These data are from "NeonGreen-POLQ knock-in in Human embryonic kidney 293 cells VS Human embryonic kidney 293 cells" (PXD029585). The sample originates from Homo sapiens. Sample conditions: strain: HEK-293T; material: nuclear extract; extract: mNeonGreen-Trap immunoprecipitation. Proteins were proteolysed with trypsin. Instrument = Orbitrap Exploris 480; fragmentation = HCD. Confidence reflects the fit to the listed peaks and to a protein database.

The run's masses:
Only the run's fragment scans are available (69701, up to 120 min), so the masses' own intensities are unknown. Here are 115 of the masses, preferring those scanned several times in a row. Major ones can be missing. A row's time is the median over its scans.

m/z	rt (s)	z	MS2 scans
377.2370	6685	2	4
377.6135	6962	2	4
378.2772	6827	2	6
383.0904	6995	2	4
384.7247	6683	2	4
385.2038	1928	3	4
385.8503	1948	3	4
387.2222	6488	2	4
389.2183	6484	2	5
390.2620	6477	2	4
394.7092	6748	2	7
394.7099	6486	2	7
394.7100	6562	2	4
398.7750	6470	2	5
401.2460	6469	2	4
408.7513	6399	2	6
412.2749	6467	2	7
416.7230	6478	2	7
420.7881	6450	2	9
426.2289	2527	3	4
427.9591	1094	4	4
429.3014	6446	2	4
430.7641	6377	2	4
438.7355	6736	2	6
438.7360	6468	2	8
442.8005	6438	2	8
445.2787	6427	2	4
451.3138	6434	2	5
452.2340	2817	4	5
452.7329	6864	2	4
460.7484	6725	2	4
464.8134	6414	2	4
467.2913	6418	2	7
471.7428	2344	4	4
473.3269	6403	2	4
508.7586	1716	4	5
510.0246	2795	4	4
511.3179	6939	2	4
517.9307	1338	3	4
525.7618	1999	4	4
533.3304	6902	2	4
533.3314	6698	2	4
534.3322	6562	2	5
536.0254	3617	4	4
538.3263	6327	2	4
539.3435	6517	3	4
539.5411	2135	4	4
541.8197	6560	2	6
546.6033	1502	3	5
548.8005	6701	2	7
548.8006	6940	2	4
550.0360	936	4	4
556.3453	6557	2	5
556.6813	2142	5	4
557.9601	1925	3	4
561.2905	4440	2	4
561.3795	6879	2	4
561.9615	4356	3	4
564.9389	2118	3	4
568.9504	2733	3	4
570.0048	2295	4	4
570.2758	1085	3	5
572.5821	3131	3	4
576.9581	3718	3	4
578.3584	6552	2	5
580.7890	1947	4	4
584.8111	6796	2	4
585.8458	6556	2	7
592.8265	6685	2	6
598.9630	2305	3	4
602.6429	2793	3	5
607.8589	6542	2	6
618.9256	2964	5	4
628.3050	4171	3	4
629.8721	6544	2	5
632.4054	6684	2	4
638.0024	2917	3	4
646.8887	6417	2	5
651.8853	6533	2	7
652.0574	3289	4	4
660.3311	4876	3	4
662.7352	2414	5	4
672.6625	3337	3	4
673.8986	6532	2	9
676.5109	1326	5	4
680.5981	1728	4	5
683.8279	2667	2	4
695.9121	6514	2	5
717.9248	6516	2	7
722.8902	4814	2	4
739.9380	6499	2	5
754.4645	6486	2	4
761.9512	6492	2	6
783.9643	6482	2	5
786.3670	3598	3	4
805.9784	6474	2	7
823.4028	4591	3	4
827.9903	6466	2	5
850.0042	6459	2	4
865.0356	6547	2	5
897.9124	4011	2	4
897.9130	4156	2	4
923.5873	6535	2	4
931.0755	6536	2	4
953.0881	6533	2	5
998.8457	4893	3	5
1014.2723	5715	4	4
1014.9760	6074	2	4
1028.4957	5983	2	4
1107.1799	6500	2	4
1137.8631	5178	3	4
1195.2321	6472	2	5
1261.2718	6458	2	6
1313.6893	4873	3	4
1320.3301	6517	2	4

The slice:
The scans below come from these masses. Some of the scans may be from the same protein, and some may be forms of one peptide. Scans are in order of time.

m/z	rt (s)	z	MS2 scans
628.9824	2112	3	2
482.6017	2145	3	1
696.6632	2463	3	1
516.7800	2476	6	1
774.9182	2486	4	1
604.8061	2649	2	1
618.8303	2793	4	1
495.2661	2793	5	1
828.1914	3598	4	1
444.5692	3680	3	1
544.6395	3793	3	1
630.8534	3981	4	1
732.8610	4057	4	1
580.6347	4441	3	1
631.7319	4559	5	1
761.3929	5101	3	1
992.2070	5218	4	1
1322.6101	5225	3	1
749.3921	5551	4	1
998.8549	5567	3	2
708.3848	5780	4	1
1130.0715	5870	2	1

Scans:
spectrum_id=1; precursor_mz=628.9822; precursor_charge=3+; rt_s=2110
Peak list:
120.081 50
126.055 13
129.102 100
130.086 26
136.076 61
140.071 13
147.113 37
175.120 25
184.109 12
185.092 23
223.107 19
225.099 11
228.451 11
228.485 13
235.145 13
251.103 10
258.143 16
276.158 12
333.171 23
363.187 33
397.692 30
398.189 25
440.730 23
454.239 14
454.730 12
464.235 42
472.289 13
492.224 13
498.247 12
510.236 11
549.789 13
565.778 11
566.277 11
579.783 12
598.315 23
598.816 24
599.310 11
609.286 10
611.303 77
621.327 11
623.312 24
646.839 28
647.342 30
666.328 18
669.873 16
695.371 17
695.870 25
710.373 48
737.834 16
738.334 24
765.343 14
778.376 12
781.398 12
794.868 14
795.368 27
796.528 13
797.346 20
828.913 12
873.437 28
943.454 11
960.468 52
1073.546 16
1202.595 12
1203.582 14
Peak assignments:
147.11	y1 +K
276.16	y2 +E
363.19	y3 +S
464.24	y4 +T
611.30	y5 +F
710.37	y6 +V
873.44	y7 +Y
960.47	y8 +S
1073.55	y9 +I
1202.60	y10 +E
129.10	y1-H2O
130.09	y1-NH3
258.14	y2-H2O
666.33	b6-NH3
333.17	b6-H2O++
795.37	b7-NH3
397.69	b7-H2O++
398.19	b7-NH3++
454.24	b8-H2O++
454.73	b8-NH3++
498.25	b9-NH3++
623.31	precursor-NH3+++
223.11	internal-SY-CO
225.10	internal-SH
251.10	internal-SY
120.08	imm(F)
136.08	imm(Y)
ID: QTTSHKEISYVFTSEK (secure)

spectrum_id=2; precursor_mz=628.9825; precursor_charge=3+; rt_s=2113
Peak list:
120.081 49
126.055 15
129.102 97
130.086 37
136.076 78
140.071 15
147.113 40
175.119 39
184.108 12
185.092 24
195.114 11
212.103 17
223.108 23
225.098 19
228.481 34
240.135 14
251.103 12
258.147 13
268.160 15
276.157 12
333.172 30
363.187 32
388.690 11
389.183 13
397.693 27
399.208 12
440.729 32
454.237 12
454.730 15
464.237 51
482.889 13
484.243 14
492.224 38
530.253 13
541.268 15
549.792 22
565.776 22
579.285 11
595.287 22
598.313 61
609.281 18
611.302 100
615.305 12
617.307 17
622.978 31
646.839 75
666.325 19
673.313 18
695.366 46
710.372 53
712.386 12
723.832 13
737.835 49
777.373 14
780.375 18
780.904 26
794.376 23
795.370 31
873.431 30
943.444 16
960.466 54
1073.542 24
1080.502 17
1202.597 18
The same precursor as scan 1 and at about the same time. The peaks in common include that scan's y3, y4, y5, y6, y7, y8, y9 and y10.
Peak assignments:
147.11	y1 +K
276.16	y2 +E
363.19	y3 +S
464.24	y4 +T
611.30	y5 +F
710.37	y6 +V
873.43	y7 +Y
960.47	y8 +S
1073.54	y9 +I
1202.60	y10 +E
129.10	y1-H2O
130.09	y1-NH3
258.15	y2-H2O
943.44	y8-NH3
212.10	b2-H2O
666.33	b6-NH3
333.17	b6-H2O++
794.38	b7-H2O
795.37	b7-NH3
397.69	b7-H2O++
454.24	b8-H2O++
454.73	b8-NH3++
579.29	b10-H2O++
622.98	precursor-H2O+++
223.11	internal-SY-CO
225.10	internal-SH
251.10	internal-SY
120.08	imm(F)
136.08	imm(Y)
ID: QTTSHKEISYVFTSEK (secure)

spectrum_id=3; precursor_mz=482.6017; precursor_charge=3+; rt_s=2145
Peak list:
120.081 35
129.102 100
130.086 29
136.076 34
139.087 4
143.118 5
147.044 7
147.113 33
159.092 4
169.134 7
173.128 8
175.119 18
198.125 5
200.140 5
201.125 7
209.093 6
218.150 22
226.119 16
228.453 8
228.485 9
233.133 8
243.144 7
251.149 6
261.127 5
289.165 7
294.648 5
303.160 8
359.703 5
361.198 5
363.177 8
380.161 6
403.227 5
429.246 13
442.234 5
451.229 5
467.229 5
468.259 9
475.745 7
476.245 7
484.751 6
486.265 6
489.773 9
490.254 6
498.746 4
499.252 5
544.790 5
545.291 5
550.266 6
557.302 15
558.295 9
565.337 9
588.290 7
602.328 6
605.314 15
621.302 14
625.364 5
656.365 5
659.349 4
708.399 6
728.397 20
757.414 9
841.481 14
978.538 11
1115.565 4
Peak assignments:
147.11	y1 +K
218.15	y2 +A
565.34	y5 +SFI
728.40	y6 +Y
841.48	y7 +L
978.54	y8 +H
489.77	y8++
602.33	y10++ +PQ
659.35	y11++ +N
243.14	b2 +KN
468.26	b4 +PQ
605.31	b5 +H
303.16	b5++
359.70	b6++ +L
484.75	b8++ +YS
1115.57	b9 +F
129.10	y1-H2O
130.09	y1-NH3
200.14	y2-H2O
201.13	y2-NH3
544.79	y9-H2O++
545.29	y9-NH3++
226.12	b2-NH3
451.23	b4-NH3
588.29	b5-NH3
294.65	b5-NH3++
475.75	b8-H2O++
251.15	internal-HL
363.18	internal-PQH
120.08	imm(F)
136.08	imm(Y)
476.25	b8-H2O++ isotope
ID: KNPQHLYSFIAK (secure)

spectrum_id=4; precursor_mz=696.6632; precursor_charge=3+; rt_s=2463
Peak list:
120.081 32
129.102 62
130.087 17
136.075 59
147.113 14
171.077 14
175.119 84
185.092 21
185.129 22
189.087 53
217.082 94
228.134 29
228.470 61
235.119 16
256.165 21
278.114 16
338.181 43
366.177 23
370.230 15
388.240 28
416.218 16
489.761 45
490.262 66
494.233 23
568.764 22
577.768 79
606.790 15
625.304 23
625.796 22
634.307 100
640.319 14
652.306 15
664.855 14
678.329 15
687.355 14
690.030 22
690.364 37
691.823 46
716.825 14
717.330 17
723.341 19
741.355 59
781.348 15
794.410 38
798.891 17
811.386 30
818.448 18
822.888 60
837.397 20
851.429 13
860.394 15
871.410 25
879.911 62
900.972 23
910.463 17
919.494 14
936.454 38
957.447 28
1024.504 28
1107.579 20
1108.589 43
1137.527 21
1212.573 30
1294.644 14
Peak assignments:
175.12	y1 +R
388.24	y3 +GR
577.77	y10++
634.31	y11++ +I
691.82	y12++ +D
741.36	y13++ +V
822.89	y14++ +Y
879.91	y15++ +N
936.45	y16++ +L
217.08	b2 +SE
370.23	y3-H2O
568.76	y10-H2O++
625.30	y11-H2O++
625.80	y11-NH3++
189.09	a2
228.13	internal-LN
235.12	internal-PH
278.11	internal-NY
490.26	internal-LNYV
136.08	imm(Y)
ID: SELNYVDIPHSNSEDGRR (secure)
Further peaks fit a co-eluting peptide: DLHQPSLSPASPHSQGFER (3+, m/z 697.34): b3 366.18, b4 494.23, y6 723.34, y7 860.39, y8 957.45, y11 1212.57

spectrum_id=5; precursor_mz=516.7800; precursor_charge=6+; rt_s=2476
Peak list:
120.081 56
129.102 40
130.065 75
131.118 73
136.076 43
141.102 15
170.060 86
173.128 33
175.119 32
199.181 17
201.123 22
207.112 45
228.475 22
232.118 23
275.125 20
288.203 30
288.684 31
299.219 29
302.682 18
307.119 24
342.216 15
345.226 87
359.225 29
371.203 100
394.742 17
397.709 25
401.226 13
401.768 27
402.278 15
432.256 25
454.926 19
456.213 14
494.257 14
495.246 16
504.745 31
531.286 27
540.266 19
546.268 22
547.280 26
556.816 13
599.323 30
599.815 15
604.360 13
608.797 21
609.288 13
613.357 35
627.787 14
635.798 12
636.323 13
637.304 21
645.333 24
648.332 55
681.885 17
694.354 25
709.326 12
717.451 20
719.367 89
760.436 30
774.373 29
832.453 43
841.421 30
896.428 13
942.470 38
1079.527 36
Peak assignments:
175.12	y1 +R
546.27	y4 +EQN
645.33	y5 +V
774.37	y6 +E
504.75	y8++ +PH
371.20	b3 +VRD
120.08	b2-NH3++
ID: VRDPREPKPNPPVLHIIEPHEVEQNR (probable)
Further peaks fit a co-eluting peptide: HGKAPILIATDVASR (3+, m/z 516.97): y4 432.26, y5 547.28, b6 604.36, y6 648.33, y7 719.37, y8 832.45

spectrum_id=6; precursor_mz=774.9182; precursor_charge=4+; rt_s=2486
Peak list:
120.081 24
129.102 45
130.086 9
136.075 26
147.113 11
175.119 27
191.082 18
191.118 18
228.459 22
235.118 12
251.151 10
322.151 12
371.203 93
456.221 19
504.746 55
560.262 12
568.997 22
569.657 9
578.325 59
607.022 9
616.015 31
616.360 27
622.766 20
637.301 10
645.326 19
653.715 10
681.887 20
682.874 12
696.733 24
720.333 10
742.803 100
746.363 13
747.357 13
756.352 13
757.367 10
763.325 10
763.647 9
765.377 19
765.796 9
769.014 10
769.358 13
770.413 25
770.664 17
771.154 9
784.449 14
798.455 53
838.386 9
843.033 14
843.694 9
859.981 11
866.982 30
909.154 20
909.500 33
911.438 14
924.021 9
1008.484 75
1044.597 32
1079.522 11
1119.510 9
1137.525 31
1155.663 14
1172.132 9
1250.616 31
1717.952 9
Peak assignments:
175.12	y1 +R
645.33	y5
911.44	y7 +HE
456.22	y7++
1008.48	y8 +P
504.75	y8++
1137.53	y9 +E
1250.62	y10 +I
1172.13	y20++
909.15	y23+++ +PRE
371.20	b3 +VRD
798.46	b14++
866.98	b15++ +H
578.33	b15+++
616.02	b16+++ +I
653.72	b17+++ +I
1044.60	b18++ +E
696.73	b18+++
1119.51	y9-H2O
560.26	y9-H2O++
120.08	b2-NH3++
770.41	precursor-NH3++++
235.12	internal-PH
251.15	internal-LH
720.33	internal-PHEVEQ
770.66	precursor-NH3++++ isotope
ID: VRDPREPKPNPPVLHIIEPHEVEQNR selected as M+1 (probable)

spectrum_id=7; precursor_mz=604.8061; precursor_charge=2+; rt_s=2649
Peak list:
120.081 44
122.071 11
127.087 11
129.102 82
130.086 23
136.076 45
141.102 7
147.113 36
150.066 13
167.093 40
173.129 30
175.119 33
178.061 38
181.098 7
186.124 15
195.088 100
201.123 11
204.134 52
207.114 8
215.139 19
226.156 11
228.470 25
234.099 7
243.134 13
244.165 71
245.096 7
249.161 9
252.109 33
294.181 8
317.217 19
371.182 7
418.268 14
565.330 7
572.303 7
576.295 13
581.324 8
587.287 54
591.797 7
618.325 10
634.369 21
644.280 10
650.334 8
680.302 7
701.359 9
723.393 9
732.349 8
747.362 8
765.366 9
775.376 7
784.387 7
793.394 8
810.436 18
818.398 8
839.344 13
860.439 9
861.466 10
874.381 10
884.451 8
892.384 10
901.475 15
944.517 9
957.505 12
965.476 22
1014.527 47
Peak assignments:
147.11	y1 +K
204.13	y2 +G
317.22	y3 +L
418.27	y4 +T
565.33	y5 +F
810.44	y8 +SGT
957.51	y9 +F
1014.53	y10 +G
576.30	y11++ +H
195.09	b2 +GH
252.11	b3 +G
644.28	b7
892.38	b9 +FT
129.10	y1-H2O
130.09	y1-NH3
186.12	y2-H2O
234.10	b3-H2O
874.38	b9-H2O
167.09	a2
215.14	internal-TL
120.08	imm(F)
ID: GHGFSGTFTLGK (secure)

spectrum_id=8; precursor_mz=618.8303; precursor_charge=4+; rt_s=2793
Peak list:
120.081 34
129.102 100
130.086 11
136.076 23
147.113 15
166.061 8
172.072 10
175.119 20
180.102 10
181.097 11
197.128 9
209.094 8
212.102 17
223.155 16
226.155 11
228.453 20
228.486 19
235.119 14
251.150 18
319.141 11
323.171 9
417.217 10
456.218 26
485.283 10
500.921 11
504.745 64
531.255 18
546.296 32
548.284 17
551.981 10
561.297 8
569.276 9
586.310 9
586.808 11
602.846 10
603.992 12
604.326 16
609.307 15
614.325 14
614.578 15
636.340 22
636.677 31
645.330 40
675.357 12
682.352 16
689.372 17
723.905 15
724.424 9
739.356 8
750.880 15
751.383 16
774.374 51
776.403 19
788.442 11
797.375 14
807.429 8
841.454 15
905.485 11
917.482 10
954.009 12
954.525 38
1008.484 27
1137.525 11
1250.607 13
Compared with scan 5, this peptide measures about 623.34 Da lighter. Recurring here: scan 5's y1, y5, y6 and y8++.
Peak assignments:
175.12	y1 +R
417.22	y3 +QN
645.33	y5 +VE
323.17	y5++
774.37	y6 +E
456.22	y7++ +H
1008.48	y8 +P
504.75	y8++
1137.53	y9 +E
569.28	y9++
1250.61	y10 +I
682.35	y11++ +I
750.88	y12++ +H
500.92	y12+++
807.43	y13++ +L
905.49	y15++ +PV
603.99	y15+++
954.01	y16++ +P
636.34	y16+++
209.09	b2-H2O
548.28	b5-H2O
841.45	b8-H2O
954.53	b9-H2O
546.30	b10-H2O++
602.85	b11-H2O++
723.91	b13-H2O++
614.33	precursor-H2O++++
614.58	precursor-NH3++++
197.13	internal-PV
212.10	internal-PN
223.16	internal-LH-CO
226.16	internal-PK
235.12	internal-PH
251.15	internal-LH
604.33	y15+++ isotope
636.68	y16+++ isotope
751.38	y12++ isotope
ID: EPKPNPPVLHIIEPHEVEQNR (secure)

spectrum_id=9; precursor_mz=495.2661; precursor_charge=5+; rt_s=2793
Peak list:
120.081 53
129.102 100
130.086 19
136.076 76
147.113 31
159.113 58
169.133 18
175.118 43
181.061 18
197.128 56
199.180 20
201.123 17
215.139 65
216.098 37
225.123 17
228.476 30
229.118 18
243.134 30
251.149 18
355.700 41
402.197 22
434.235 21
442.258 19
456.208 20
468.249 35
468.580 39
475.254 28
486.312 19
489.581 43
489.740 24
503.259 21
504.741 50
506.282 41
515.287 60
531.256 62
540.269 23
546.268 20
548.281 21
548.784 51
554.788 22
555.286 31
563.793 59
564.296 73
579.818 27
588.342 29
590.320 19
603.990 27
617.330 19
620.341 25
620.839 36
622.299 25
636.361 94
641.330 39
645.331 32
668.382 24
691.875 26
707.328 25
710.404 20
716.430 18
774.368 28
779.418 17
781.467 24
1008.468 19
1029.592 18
The same neutral mass as scan 8, at another charge and at about the same time. Recurring here: scan 8's y1, y5, y6, y8, y8++ and y15+++.
Peak assignments:
175.12	y1 +R
546.27	y4 +EQN
645.33	y5 +V
774.37	y6 +E
1008.47	y8 +PH
504.74	y8++
603.99	y15+++
668.38	b12++
434.24	b4-H2O
548.28	b5-H2O
ID: EPKPNPPVLHIIEPHEVEQNR (probable)

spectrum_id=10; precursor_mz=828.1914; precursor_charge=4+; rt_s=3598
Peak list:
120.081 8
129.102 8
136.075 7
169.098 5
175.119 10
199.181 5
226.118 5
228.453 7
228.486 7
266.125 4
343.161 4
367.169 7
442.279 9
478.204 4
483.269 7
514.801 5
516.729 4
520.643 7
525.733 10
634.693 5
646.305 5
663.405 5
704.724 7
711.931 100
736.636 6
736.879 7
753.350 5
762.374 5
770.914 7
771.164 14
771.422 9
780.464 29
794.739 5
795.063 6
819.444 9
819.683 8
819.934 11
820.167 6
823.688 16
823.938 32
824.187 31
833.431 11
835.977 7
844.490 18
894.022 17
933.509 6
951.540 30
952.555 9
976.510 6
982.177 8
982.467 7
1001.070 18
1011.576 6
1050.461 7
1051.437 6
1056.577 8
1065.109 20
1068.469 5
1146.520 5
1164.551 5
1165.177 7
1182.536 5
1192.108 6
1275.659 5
Peak assignments:
175.12	y1 +R
514.80	y8++
663.41	y11++ +ALI
711.93	y12++ +P
780.46	y13++ +H
520.64	y13+++
844.49	y14++ +Q
894.02	y15++ +V
951.54	y16++ +D
634.69	y16+++
1001.07	y17++ +V
1065.11	y18++ +Q
770.91	y26++++
367.17	b3 +QTH
1068.47	b9
1011.58	y8-NH3
835.98	y14-NH3++
1056.58	y18-NH3++
478.20	b4-NH3
1050.46	b9-H2O
1051.44	b9-NH3
525.73	b9-H2O++
646.31	b11-H2O++
753.35	b13-H2O++
823.69	precursor-H2O++++
823.94	precursor-NH3++++
169.10	internal-PA
266.13	internal-HQ
343.16	internal-QVD
136.08	imm(Y)
771.16	y26++++ isotope
771.42	y26++++ 2nd isotope
824.19	precursor-NH3++++ isotope
ID: QTHQQETQSIQVDVQHPALIPVLRPYQR (probable)

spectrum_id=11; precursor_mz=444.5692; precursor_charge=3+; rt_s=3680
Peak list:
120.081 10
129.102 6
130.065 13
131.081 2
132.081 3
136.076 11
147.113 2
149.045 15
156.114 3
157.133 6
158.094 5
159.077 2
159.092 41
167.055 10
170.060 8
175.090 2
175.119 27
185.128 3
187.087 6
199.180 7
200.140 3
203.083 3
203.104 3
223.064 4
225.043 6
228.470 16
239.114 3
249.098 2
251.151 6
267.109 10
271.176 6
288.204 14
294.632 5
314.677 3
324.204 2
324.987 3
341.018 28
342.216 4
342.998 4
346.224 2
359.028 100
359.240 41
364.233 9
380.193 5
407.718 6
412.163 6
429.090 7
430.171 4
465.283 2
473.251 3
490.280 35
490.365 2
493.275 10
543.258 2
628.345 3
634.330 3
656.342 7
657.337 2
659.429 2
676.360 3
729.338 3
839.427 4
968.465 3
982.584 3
Peak assignments:
175.12	y1 +R
288.20	y2 +L
359.24	y3 +A
490.28	y4 +M
676.36	y5 +W
839.43	y6 +Y
968.47	y7 +E
364.23	b3 +LLH
493.28	b4 +E
656.34	b5 +Y
158.09	y1-NH3
271.18	y2-NH3
342.22	y3-NH3
473.25	y4-NH3
346.22	b3-H2O
199.18	a2
465.28	a4
628.35	a5
157.13	internal-AL-CO
175.09	internal-MA-CO
185.13	internal-AL
203.08	internal-MA
239.11	internal-HE-CO
249.10	internal-HE-H2O
251.15	internal-LH
267.11	internal-HE
380.19	internal-LHE
412.16	internal-HEY-H2O
430.17	internal-HEY
543.26	internal-LHEY
136.08	imm(Y)
159.09	imm(W)
ID: LLHEYWMALR (secure)

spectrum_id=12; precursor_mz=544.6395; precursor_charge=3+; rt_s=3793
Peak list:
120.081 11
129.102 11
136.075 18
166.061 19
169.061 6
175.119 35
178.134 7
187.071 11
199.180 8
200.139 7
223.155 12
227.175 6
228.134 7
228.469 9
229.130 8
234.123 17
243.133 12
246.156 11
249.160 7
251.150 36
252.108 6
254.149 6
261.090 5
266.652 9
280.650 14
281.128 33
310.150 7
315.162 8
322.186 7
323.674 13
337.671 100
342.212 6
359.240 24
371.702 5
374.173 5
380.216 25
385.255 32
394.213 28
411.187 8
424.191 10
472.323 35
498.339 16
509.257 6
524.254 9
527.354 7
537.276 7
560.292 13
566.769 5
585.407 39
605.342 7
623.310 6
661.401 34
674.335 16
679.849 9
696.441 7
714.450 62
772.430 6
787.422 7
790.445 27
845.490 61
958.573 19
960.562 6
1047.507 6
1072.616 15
Peak assignments:
175.12	y1 +R
246.16	y2 +A
359.24	y3 +I
472.32	y4 +L
585.41	y5 +L
714.45	y6 +E
845.49	y7 +M
958.57	y8 +L
1072.62	y9 +N
605.34	y10++ +H
251.15	b2 +LH
322.19	b3 +A
560.29	b5 +TH
280.65	b5++
674.34	b6 +N
337.67	b6++
787.42	b7 +L
394.21	b7++
1047.51	b9 +ME
524.25	b9++
229.13	y2-NH3
342.21	y3-NH3
696.44	y6-H2O
223.16	a2
199.18	internal-LL-CO
200.14	internal-NL-CO
227.18	internal-LL
228.13	internal-NL
243.13	internal-EL
252.11	internal-HN
261.09	internal-ME
310.15	internal-HAT
374.17	internal-LME
424.19	internal-ATHN
ID: LHATHNLMELLIAR (secure)

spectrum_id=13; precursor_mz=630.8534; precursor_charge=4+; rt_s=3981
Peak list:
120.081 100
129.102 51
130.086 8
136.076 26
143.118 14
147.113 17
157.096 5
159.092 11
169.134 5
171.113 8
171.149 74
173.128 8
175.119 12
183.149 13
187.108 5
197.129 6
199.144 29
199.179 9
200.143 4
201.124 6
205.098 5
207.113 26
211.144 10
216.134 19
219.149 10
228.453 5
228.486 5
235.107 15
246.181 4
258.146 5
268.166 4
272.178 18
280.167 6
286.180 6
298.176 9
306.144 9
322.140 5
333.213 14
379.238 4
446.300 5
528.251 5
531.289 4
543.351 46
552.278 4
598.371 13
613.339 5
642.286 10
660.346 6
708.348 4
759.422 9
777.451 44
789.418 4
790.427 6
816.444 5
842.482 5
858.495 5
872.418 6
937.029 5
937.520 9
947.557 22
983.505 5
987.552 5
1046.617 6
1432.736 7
Peak assignments:
147.11	y1 +K
246.18	y2 +V
333.21	y3 +S
446.30	y4 +L
543.35	y5 +P
272.18	y5++
777.45	y7 +FS
947.56	y9 +GI
1046.62	y10 +V
937.03	y17++
199.14	b2 +VV
286.18	b3 +S
987.55	b9
129.10	y1-H2O
130.09	y1-NH3
268.17	b3-H2O
171.15	a2
143.12	internal-GI-CO
157.10	internal-VG
171.11	internal-GI
173.13	internal-TV-CO
183.15	internal-PI-CO
187.11	internal-VS
201.12	internal-TV
207.11	internal-SF-CO
211.14	internal-PI
216.13	internal-SK
235.11	internal-SF
258.15	internal-EK
280.17	internal-SPL-H2O
298.18	internal-SPL
322.14	internal-SFS
120.08	imm(F)
ID: VVSFSKPIEKEETVGIFSPLSVK (secure)

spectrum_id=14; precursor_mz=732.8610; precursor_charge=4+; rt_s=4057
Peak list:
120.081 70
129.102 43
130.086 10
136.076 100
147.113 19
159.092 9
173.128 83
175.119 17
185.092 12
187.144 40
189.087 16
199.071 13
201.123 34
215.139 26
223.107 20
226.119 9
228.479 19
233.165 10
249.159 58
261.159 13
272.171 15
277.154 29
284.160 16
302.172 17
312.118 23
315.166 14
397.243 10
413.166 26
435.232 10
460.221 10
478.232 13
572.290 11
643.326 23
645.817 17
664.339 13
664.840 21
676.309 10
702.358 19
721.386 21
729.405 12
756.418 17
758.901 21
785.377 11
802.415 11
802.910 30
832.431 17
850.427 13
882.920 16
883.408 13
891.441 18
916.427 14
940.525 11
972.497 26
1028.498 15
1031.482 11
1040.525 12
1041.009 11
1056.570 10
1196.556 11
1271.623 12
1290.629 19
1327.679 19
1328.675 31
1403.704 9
Peak assignments:
147.11	y1 +K
676.31	y6
891.44	y8 +SK
1028.50	y9 +H
1290.63	y11 +YV
645.82	y11++
1403.70	y12 +I
702.36	y12++
758.90	y13++ +L
832.43	y14++ +F
1040.53	y18++
201.12	b2 +SI
302.17	b3 +T
129.10	y1-H2O
130.09	y1-NH3
284.16	b3-H2O
397.24	b4-H2O
173.13	a2
315.17	internal-KGE
120.08	imm(F)
136.08	imm(Y)
ID: SITLMSSESSNQFLIYVHSKGEDVEK (probable)
Further peaks fit a co-eluting peptide: IYNSIYIGSQDALIAHYPR (3+, m/z 732.05): y1 175.12, y2 272.17, b2 277.15, y3 435.23, y4 572.29, y5 643.33, y6 756.42, y12 1327.68

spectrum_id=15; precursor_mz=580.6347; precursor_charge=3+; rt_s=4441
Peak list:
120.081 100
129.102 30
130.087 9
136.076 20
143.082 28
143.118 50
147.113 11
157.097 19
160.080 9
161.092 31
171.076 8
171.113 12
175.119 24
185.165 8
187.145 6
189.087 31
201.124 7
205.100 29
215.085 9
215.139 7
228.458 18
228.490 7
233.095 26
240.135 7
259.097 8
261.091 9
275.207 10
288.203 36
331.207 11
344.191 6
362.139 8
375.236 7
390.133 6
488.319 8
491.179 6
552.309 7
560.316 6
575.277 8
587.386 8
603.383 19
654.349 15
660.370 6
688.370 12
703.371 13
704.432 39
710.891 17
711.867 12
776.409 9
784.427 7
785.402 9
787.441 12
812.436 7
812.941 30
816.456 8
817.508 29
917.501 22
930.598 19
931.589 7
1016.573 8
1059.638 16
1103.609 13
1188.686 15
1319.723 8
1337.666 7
Peak assignments:
147.11	y1 +K
275.21	y2 +K
603.38	y5 +SLQ
704.43	y6 +T
817.51	y7 +L
930.60	y8 +L
1059.64	y9 +E
1188.69	y10 +E
1319.72	y11 +M
660.37	y11++
710.89	y12++ +T
776.41	y13++ +M
189.09	b2 +ST
129.10	y1-H2O
130.09	y1-NH3
171.08	b2-H2O
161.09	a2
362.14	internal-TME
390.13	internal-MEE
491.18	internal-TMEE
ID: STMTMEELLTSLQKK (secure)

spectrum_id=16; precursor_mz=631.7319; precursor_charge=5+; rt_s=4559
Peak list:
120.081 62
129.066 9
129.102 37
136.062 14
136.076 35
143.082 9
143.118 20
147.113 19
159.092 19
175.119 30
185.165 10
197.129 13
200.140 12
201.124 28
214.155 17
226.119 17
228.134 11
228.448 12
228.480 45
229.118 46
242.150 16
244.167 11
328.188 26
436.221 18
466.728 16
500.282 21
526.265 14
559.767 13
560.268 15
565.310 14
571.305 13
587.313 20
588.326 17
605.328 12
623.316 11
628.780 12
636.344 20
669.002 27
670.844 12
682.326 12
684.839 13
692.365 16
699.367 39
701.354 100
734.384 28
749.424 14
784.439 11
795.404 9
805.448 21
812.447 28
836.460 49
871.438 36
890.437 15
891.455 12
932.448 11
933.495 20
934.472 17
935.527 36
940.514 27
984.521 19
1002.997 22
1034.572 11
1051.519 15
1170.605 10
Peak assignments:
175.12	y1 +R
500.28	y4 +PVE
587.31	y5 +S
734.38	y6 +F
871.44	y7 +H
436.22	y7++
984.52	y8 +L
1170.61	y9 +W
890.44	y14++
1003.00	y16++ +PQ
669.00	y16+++
1051.52	y17++ +P
701.35	y17+++
571.31	b5
699.37	b6 +Q
812.45	b7 +I
940.51	b8 +Q
226.12	b2-H2O
197.13	internal-PV
201.12	internal-ID-CO
214.16	internal-QI-CO
229.12	internal-ID
242.15	internal-QI
328.19	internal-DVI
120.08	imm(F)
159.09	imm(W)
ID: KDVIDQIQIPPQTEEIHWLHFSPVER (secure)

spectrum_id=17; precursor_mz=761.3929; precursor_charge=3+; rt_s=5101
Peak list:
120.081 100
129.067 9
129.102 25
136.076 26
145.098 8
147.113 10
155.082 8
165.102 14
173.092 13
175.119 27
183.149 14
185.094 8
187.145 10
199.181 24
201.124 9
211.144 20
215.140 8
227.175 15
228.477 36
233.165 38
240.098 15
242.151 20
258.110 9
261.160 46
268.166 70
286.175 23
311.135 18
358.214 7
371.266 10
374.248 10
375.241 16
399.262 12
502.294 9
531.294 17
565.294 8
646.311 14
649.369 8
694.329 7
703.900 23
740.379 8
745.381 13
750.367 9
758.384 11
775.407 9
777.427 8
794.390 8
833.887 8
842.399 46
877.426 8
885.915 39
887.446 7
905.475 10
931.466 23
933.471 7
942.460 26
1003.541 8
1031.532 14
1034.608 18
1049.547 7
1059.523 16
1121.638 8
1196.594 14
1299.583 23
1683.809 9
Peak assignments:
175.12	y1 +R
531.29	y4 +EIN
646.31	y5 +D
745.38	y6 +V
931.47	y7 +W
1059.52	y8 +Q
1196.59	y9 +H
1299.58	y10 +C
750.37	y12++ +SI
1683.81	y14 +PS
842.40	y14++
885.92	y15++ +S
942.46	y16++ +I
173.09	b2 +AT
286.18	b3 +L
399.26	b4 +I
833.89	y14-NH3++
155.08	b2-H2O
268.17	b3-H2O
145.10	a2
371.27	a4
ID: ATLIISPSSICHQWVDEINR (secure)

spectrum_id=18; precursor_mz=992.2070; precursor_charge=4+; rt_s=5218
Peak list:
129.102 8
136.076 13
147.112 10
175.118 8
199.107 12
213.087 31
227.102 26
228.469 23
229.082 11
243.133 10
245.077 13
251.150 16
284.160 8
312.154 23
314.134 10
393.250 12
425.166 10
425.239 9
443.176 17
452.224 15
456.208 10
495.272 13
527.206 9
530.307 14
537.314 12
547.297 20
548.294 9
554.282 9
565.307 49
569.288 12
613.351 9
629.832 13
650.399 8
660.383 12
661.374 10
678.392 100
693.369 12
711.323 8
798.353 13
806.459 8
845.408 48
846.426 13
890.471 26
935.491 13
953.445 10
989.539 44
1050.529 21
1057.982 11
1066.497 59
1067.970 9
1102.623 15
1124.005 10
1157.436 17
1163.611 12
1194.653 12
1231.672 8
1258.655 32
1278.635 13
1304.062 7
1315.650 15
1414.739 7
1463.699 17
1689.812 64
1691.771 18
Peak assignments:
147.11	y1 +K
393.25	y3 +FV
530.31	y4 +H
693.37	y5 +Y
806.46	y6 +L
935.49	y7 +E
1050.53	y8 +D
1163.61	y9 +I
1278.64	y10 +D
1689.81	y14
845.41	y14++
953.45	y16++ +SE
1066.50	y18++ +PE
711.32	y18+++
1124.01	y19++ +D
251.15	b2 +LH
452.22	b4 +NS
565.31	b5 +I
678.39	b6 +I
890.47	b8 +PD
989.54	b9 +V
495.27	b9++
1102.62	b10 +L
1231.67	b11 +E
129.10	y1-H2O
1057.98	y18-NH3++
547.30	b5-H2O
660.38	b6-H2O
537.31	a5
650.40	a6
199.11	internal-PE-CO
213.09	internal-PD
227.10	internal-PE
243.13	internal-LE
245.08	internal-ED
312.15	internal-PDV
314.13	internal-PES
425.24	internal-IPDV
443.18	internal-PESE
527.21	internal-PEGQD
554.28	internal-PDVLE
136.08	imm(Y)
ID: LHNSIIPDVLEEDEDDPESEPEGQDIDELYHFVK (secure)

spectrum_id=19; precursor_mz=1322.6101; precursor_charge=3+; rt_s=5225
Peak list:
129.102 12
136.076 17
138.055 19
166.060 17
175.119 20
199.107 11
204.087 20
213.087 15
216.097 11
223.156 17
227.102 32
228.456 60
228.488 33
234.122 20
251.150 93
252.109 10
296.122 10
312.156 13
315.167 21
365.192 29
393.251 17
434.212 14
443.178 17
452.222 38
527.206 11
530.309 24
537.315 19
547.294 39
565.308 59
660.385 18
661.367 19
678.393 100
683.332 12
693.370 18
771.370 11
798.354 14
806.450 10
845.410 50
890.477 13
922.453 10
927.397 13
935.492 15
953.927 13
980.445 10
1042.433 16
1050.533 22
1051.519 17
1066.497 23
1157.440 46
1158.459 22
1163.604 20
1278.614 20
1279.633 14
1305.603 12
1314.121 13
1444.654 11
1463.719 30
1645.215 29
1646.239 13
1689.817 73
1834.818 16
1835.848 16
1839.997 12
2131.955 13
Same neutral mass as scan 18, in a different charge state and at about the same time. Recurring here: that scan's y6, y7, y8, y9, y10, y14, y14++ and y18++.
Peak assignments:
393.25	y3 +FVK
530.31	y4 +H
693.37	y5 +Y
806.45	y6 +L
935.49	y7 +E
1050.53	y8 +D
1163.60	y9 +I
1278.61	y10 +D
1463.72	y12 +GQ
1689.82	y14 +PE
845.41	y14++
2131.96	y18
1066.50	y18++
251.15	b2 +LH
365.19	b3 +N
452.22	b4 +S
565.31	b5 +I
678.39	b6 +I
890.48	b8 +PD
1834.82	b16
129.10	y1-H2O
434.21	b4-H2O
547.29	b5-H2O
660.39	b6-H2O
661.37	b6-NH3
223.16	a2
537.32	a5
199.11	internal-PE-CO
213.09	internal-PD
227.10	internal-PE
252.11	internal-HN
312.16	internal-PDV
315.17	internal-NSI
443.18	internal-PESE
527.21	internal-PEGQD
136.08	imm(Y)
ID: LHNSIIPDVLEEDEDDPESEPEGQDIDELYHFVK (secure)

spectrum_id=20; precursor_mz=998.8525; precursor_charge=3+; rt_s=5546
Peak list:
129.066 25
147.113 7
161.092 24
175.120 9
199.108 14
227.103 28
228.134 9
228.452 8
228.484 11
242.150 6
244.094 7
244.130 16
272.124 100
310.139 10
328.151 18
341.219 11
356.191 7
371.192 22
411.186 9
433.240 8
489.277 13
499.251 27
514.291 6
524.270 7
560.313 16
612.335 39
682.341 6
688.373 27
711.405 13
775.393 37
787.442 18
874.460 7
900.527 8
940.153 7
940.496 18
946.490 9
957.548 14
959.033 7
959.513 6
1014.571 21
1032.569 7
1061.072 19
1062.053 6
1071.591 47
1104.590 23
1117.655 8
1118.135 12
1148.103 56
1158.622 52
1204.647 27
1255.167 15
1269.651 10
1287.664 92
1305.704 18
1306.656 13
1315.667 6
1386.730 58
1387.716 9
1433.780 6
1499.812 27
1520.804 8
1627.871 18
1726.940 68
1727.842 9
Peak assignments:
147.11	y1 +K
433.24	y4 +SQA
775.39	y8
874.46	y9 +V
1387.72	y13
959.03	y18++
1032.57	y19++ +F
1061.07	y20++ +G
1104.59	y21++ +S
1148.10	y22++ +S
1204.65	y23++ +L
1255.17	y24++ +T
1305.70	y25++ +T
244.13	y5-NH3++
682.34	b7-H2O
228.13	a3
272.12	internal-PSS
310.14	internal-PET-H2O
328.15	internal-PET
371.19	internal-VPSS
ID: ASPETTLSSGFFVAVIERVEVPSSASQAK (probable)

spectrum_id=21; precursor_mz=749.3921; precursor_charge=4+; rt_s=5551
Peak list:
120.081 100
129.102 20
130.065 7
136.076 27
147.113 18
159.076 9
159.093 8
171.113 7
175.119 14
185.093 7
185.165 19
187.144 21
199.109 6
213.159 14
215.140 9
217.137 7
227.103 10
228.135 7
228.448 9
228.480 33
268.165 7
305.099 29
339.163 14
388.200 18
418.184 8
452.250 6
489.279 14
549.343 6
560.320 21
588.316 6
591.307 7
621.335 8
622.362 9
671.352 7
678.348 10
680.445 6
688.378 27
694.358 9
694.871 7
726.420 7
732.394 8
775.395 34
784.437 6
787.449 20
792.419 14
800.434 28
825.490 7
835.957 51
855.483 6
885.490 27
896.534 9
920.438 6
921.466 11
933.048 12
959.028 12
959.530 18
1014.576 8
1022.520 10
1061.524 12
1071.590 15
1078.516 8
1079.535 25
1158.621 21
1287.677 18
The same neutral mass as scan 20, at another charge and at about the same time. Recurring here: that scan's y1, y8 and y18++.
Peak assignments:
147.11	y1 +K
591.31	y6
678.35	y7 +S
775.40	y8 +P
388.20	y8++
694.36	y13++
800.43	y15++ +VI
835.96	y16++ +A
885.49	y17++ +V
959.03	y18++ +F
159.08	b2 +AS
1078.52	b11
129.10	y1-H2O
621.34	y12-NH3++
228.14	a3
120.08	imm(F)
959.53	y18++ isotope
ID: ASPETTLSSGFFVAVIERVEVPSSASQAK (probable)

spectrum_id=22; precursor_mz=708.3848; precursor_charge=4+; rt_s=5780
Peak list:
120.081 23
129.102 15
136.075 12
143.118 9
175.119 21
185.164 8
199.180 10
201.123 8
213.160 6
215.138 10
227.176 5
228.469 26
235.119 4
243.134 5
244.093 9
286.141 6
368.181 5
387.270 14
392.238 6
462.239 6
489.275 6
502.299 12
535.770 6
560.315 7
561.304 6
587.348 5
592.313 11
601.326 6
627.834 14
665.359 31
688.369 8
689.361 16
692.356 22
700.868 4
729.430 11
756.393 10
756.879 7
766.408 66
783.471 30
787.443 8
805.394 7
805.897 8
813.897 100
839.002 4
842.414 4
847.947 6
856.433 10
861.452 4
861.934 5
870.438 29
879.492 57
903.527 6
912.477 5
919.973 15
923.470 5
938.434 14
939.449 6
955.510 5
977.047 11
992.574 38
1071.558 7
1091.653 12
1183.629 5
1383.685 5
Peak assignments:
175.12	y1 +R
387.27	y3 +VL
502.30	y4 +D
665.36	y5 +Y
766.41	y6 +T
879.49	y7 +I
992.57	y8 +I
1091.65	y9 +V
561.30	b5
689.36	b6 +Q
923.47	b8 +PH
462.24	b8++
535.77	b9++ +F
1183.63	b10 +L
592.31	b10++
627.83	b11++ +A
692.36	b12++ +E
813.90	b14++ +QD
870.44	b15++ +I
919.97	b16++ +V
861.93	b15-NH3++
185.16	internal-IV-CO
199.18	internal-II-CO
213.16	internal-IV
215.14	internal-IT
227.18	internal-II
235.12	internal-PH
244.09	internal-QD
120.08	imm(F)
136.08	imm(Y)
ID: KDGFLQPHFLAEQDIVIITYDVLR (secure)

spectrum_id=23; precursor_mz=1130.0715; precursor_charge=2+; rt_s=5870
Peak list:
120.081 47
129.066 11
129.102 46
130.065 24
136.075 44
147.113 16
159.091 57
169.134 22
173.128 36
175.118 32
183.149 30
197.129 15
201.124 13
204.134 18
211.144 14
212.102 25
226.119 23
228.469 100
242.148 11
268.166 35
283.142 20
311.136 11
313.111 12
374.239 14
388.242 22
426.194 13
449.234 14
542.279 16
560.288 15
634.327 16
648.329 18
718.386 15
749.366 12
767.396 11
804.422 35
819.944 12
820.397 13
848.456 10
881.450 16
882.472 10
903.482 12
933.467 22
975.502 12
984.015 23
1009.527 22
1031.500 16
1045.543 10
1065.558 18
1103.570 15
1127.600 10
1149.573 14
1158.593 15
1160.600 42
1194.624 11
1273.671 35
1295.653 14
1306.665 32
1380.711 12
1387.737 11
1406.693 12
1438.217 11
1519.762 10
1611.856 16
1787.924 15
Peak assignments:
147.11	y1 +K
204.13	y2 +G
374.24	y4 +GL
634.33	y6 +EM
820.40	y8 +AD
933.47	y9 +L
1103.57	y11 +GI
1160.60	y12 +G
1273.67	y13 +L
1611.86	y16 +PQL
984.02	y20++
1065.56	y21++ +Y
129.10	y1-H2O
975.50	y20-NH3++
283.14	internal-GPQ
136.08	imm(Y)
ID: EYPNSGPQLLGGILADEMGLGK (secure)

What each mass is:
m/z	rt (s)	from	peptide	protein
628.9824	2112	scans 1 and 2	QTTSHKEISYVFTSEK	SHPRH
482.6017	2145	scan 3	KNPQHLYSFIAK	SHPRH
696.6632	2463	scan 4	SELNYVDIPHSNSEDGRR	SHPRH
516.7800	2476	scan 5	VRDPREPKPNPPVLHIIEPHEVEQNR	SHPRH
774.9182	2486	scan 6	VRDPREPKPNPPVLHIIEPHEVEQNR selected as M+1	SHPRH
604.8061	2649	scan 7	GHGFSGTFTLGK	SHPRH
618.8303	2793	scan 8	EPKPNPPVLHIIEPHEVEQNR	SHPRH
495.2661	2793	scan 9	EPKPNPPVLHIIEPHEVEQNR	SHPRH
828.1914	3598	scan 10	QTHQQETQSIQVDVQHPALIPVLRPYQR	SHPRH
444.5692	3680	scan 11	LLHEYWMALR	SHPRH
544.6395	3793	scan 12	LHATHNLMELLIAR	SHPRH
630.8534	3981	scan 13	VVSFSKPIEKEETVGIFSPLSVK	SHPRH
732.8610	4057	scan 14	SITLMSSESSNQFLIYVHSKGEDVEK	SHPRH
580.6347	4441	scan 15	STMTMEELLTSLQKK	SHPRH
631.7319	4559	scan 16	KDVIDQIQIPPQTEEIHWLHFSPVER	SHPRH
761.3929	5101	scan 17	ATLIISPSSICHQWVDEINR	SHPRH
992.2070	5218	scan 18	LHNSIIPDVLEEDEDDPESEPEGQDIDELYHFVK	SHPRH
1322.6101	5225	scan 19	LHNSIIPDVLEEDEDDPESEPEGQDIDELYHFVK	SHPRH
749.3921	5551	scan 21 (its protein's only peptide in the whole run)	ASPETTLSSGFFVAVIERVEVPSSASQAK	NSUN5 (rests on one peptide)
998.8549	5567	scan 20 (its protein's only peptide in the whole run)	ASPETTLSSGFFVAVIERVEVPSSASQAK	NSUN5 (rests on one peptide)
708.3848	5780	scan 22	KDGFLQPHFLAEQDIVIITYDVLR	SHPRH
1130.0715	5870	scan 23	EYPNSGPQLLGGILADEMGLGK	SHPRH

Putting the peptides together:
- Scans 1, 2, 3, 4, 5, 6, 7, 8, 9, 10, 11, 12, 13, 14, 15, 16, 17, 18, 19, 22 and 23: 17 peptides of E3 ubiquitin-protein ligase SHPRH (SHPRH, Q149N8). These scans cover residues 76-98, 137-162, 248-309, 358-379, 501-512, 717-736, 753-794, 887-898, 906-931, 997-1011, 1069-1082, 1337-1346, 1364-1389 and 1480-1495 of its 1683 residues.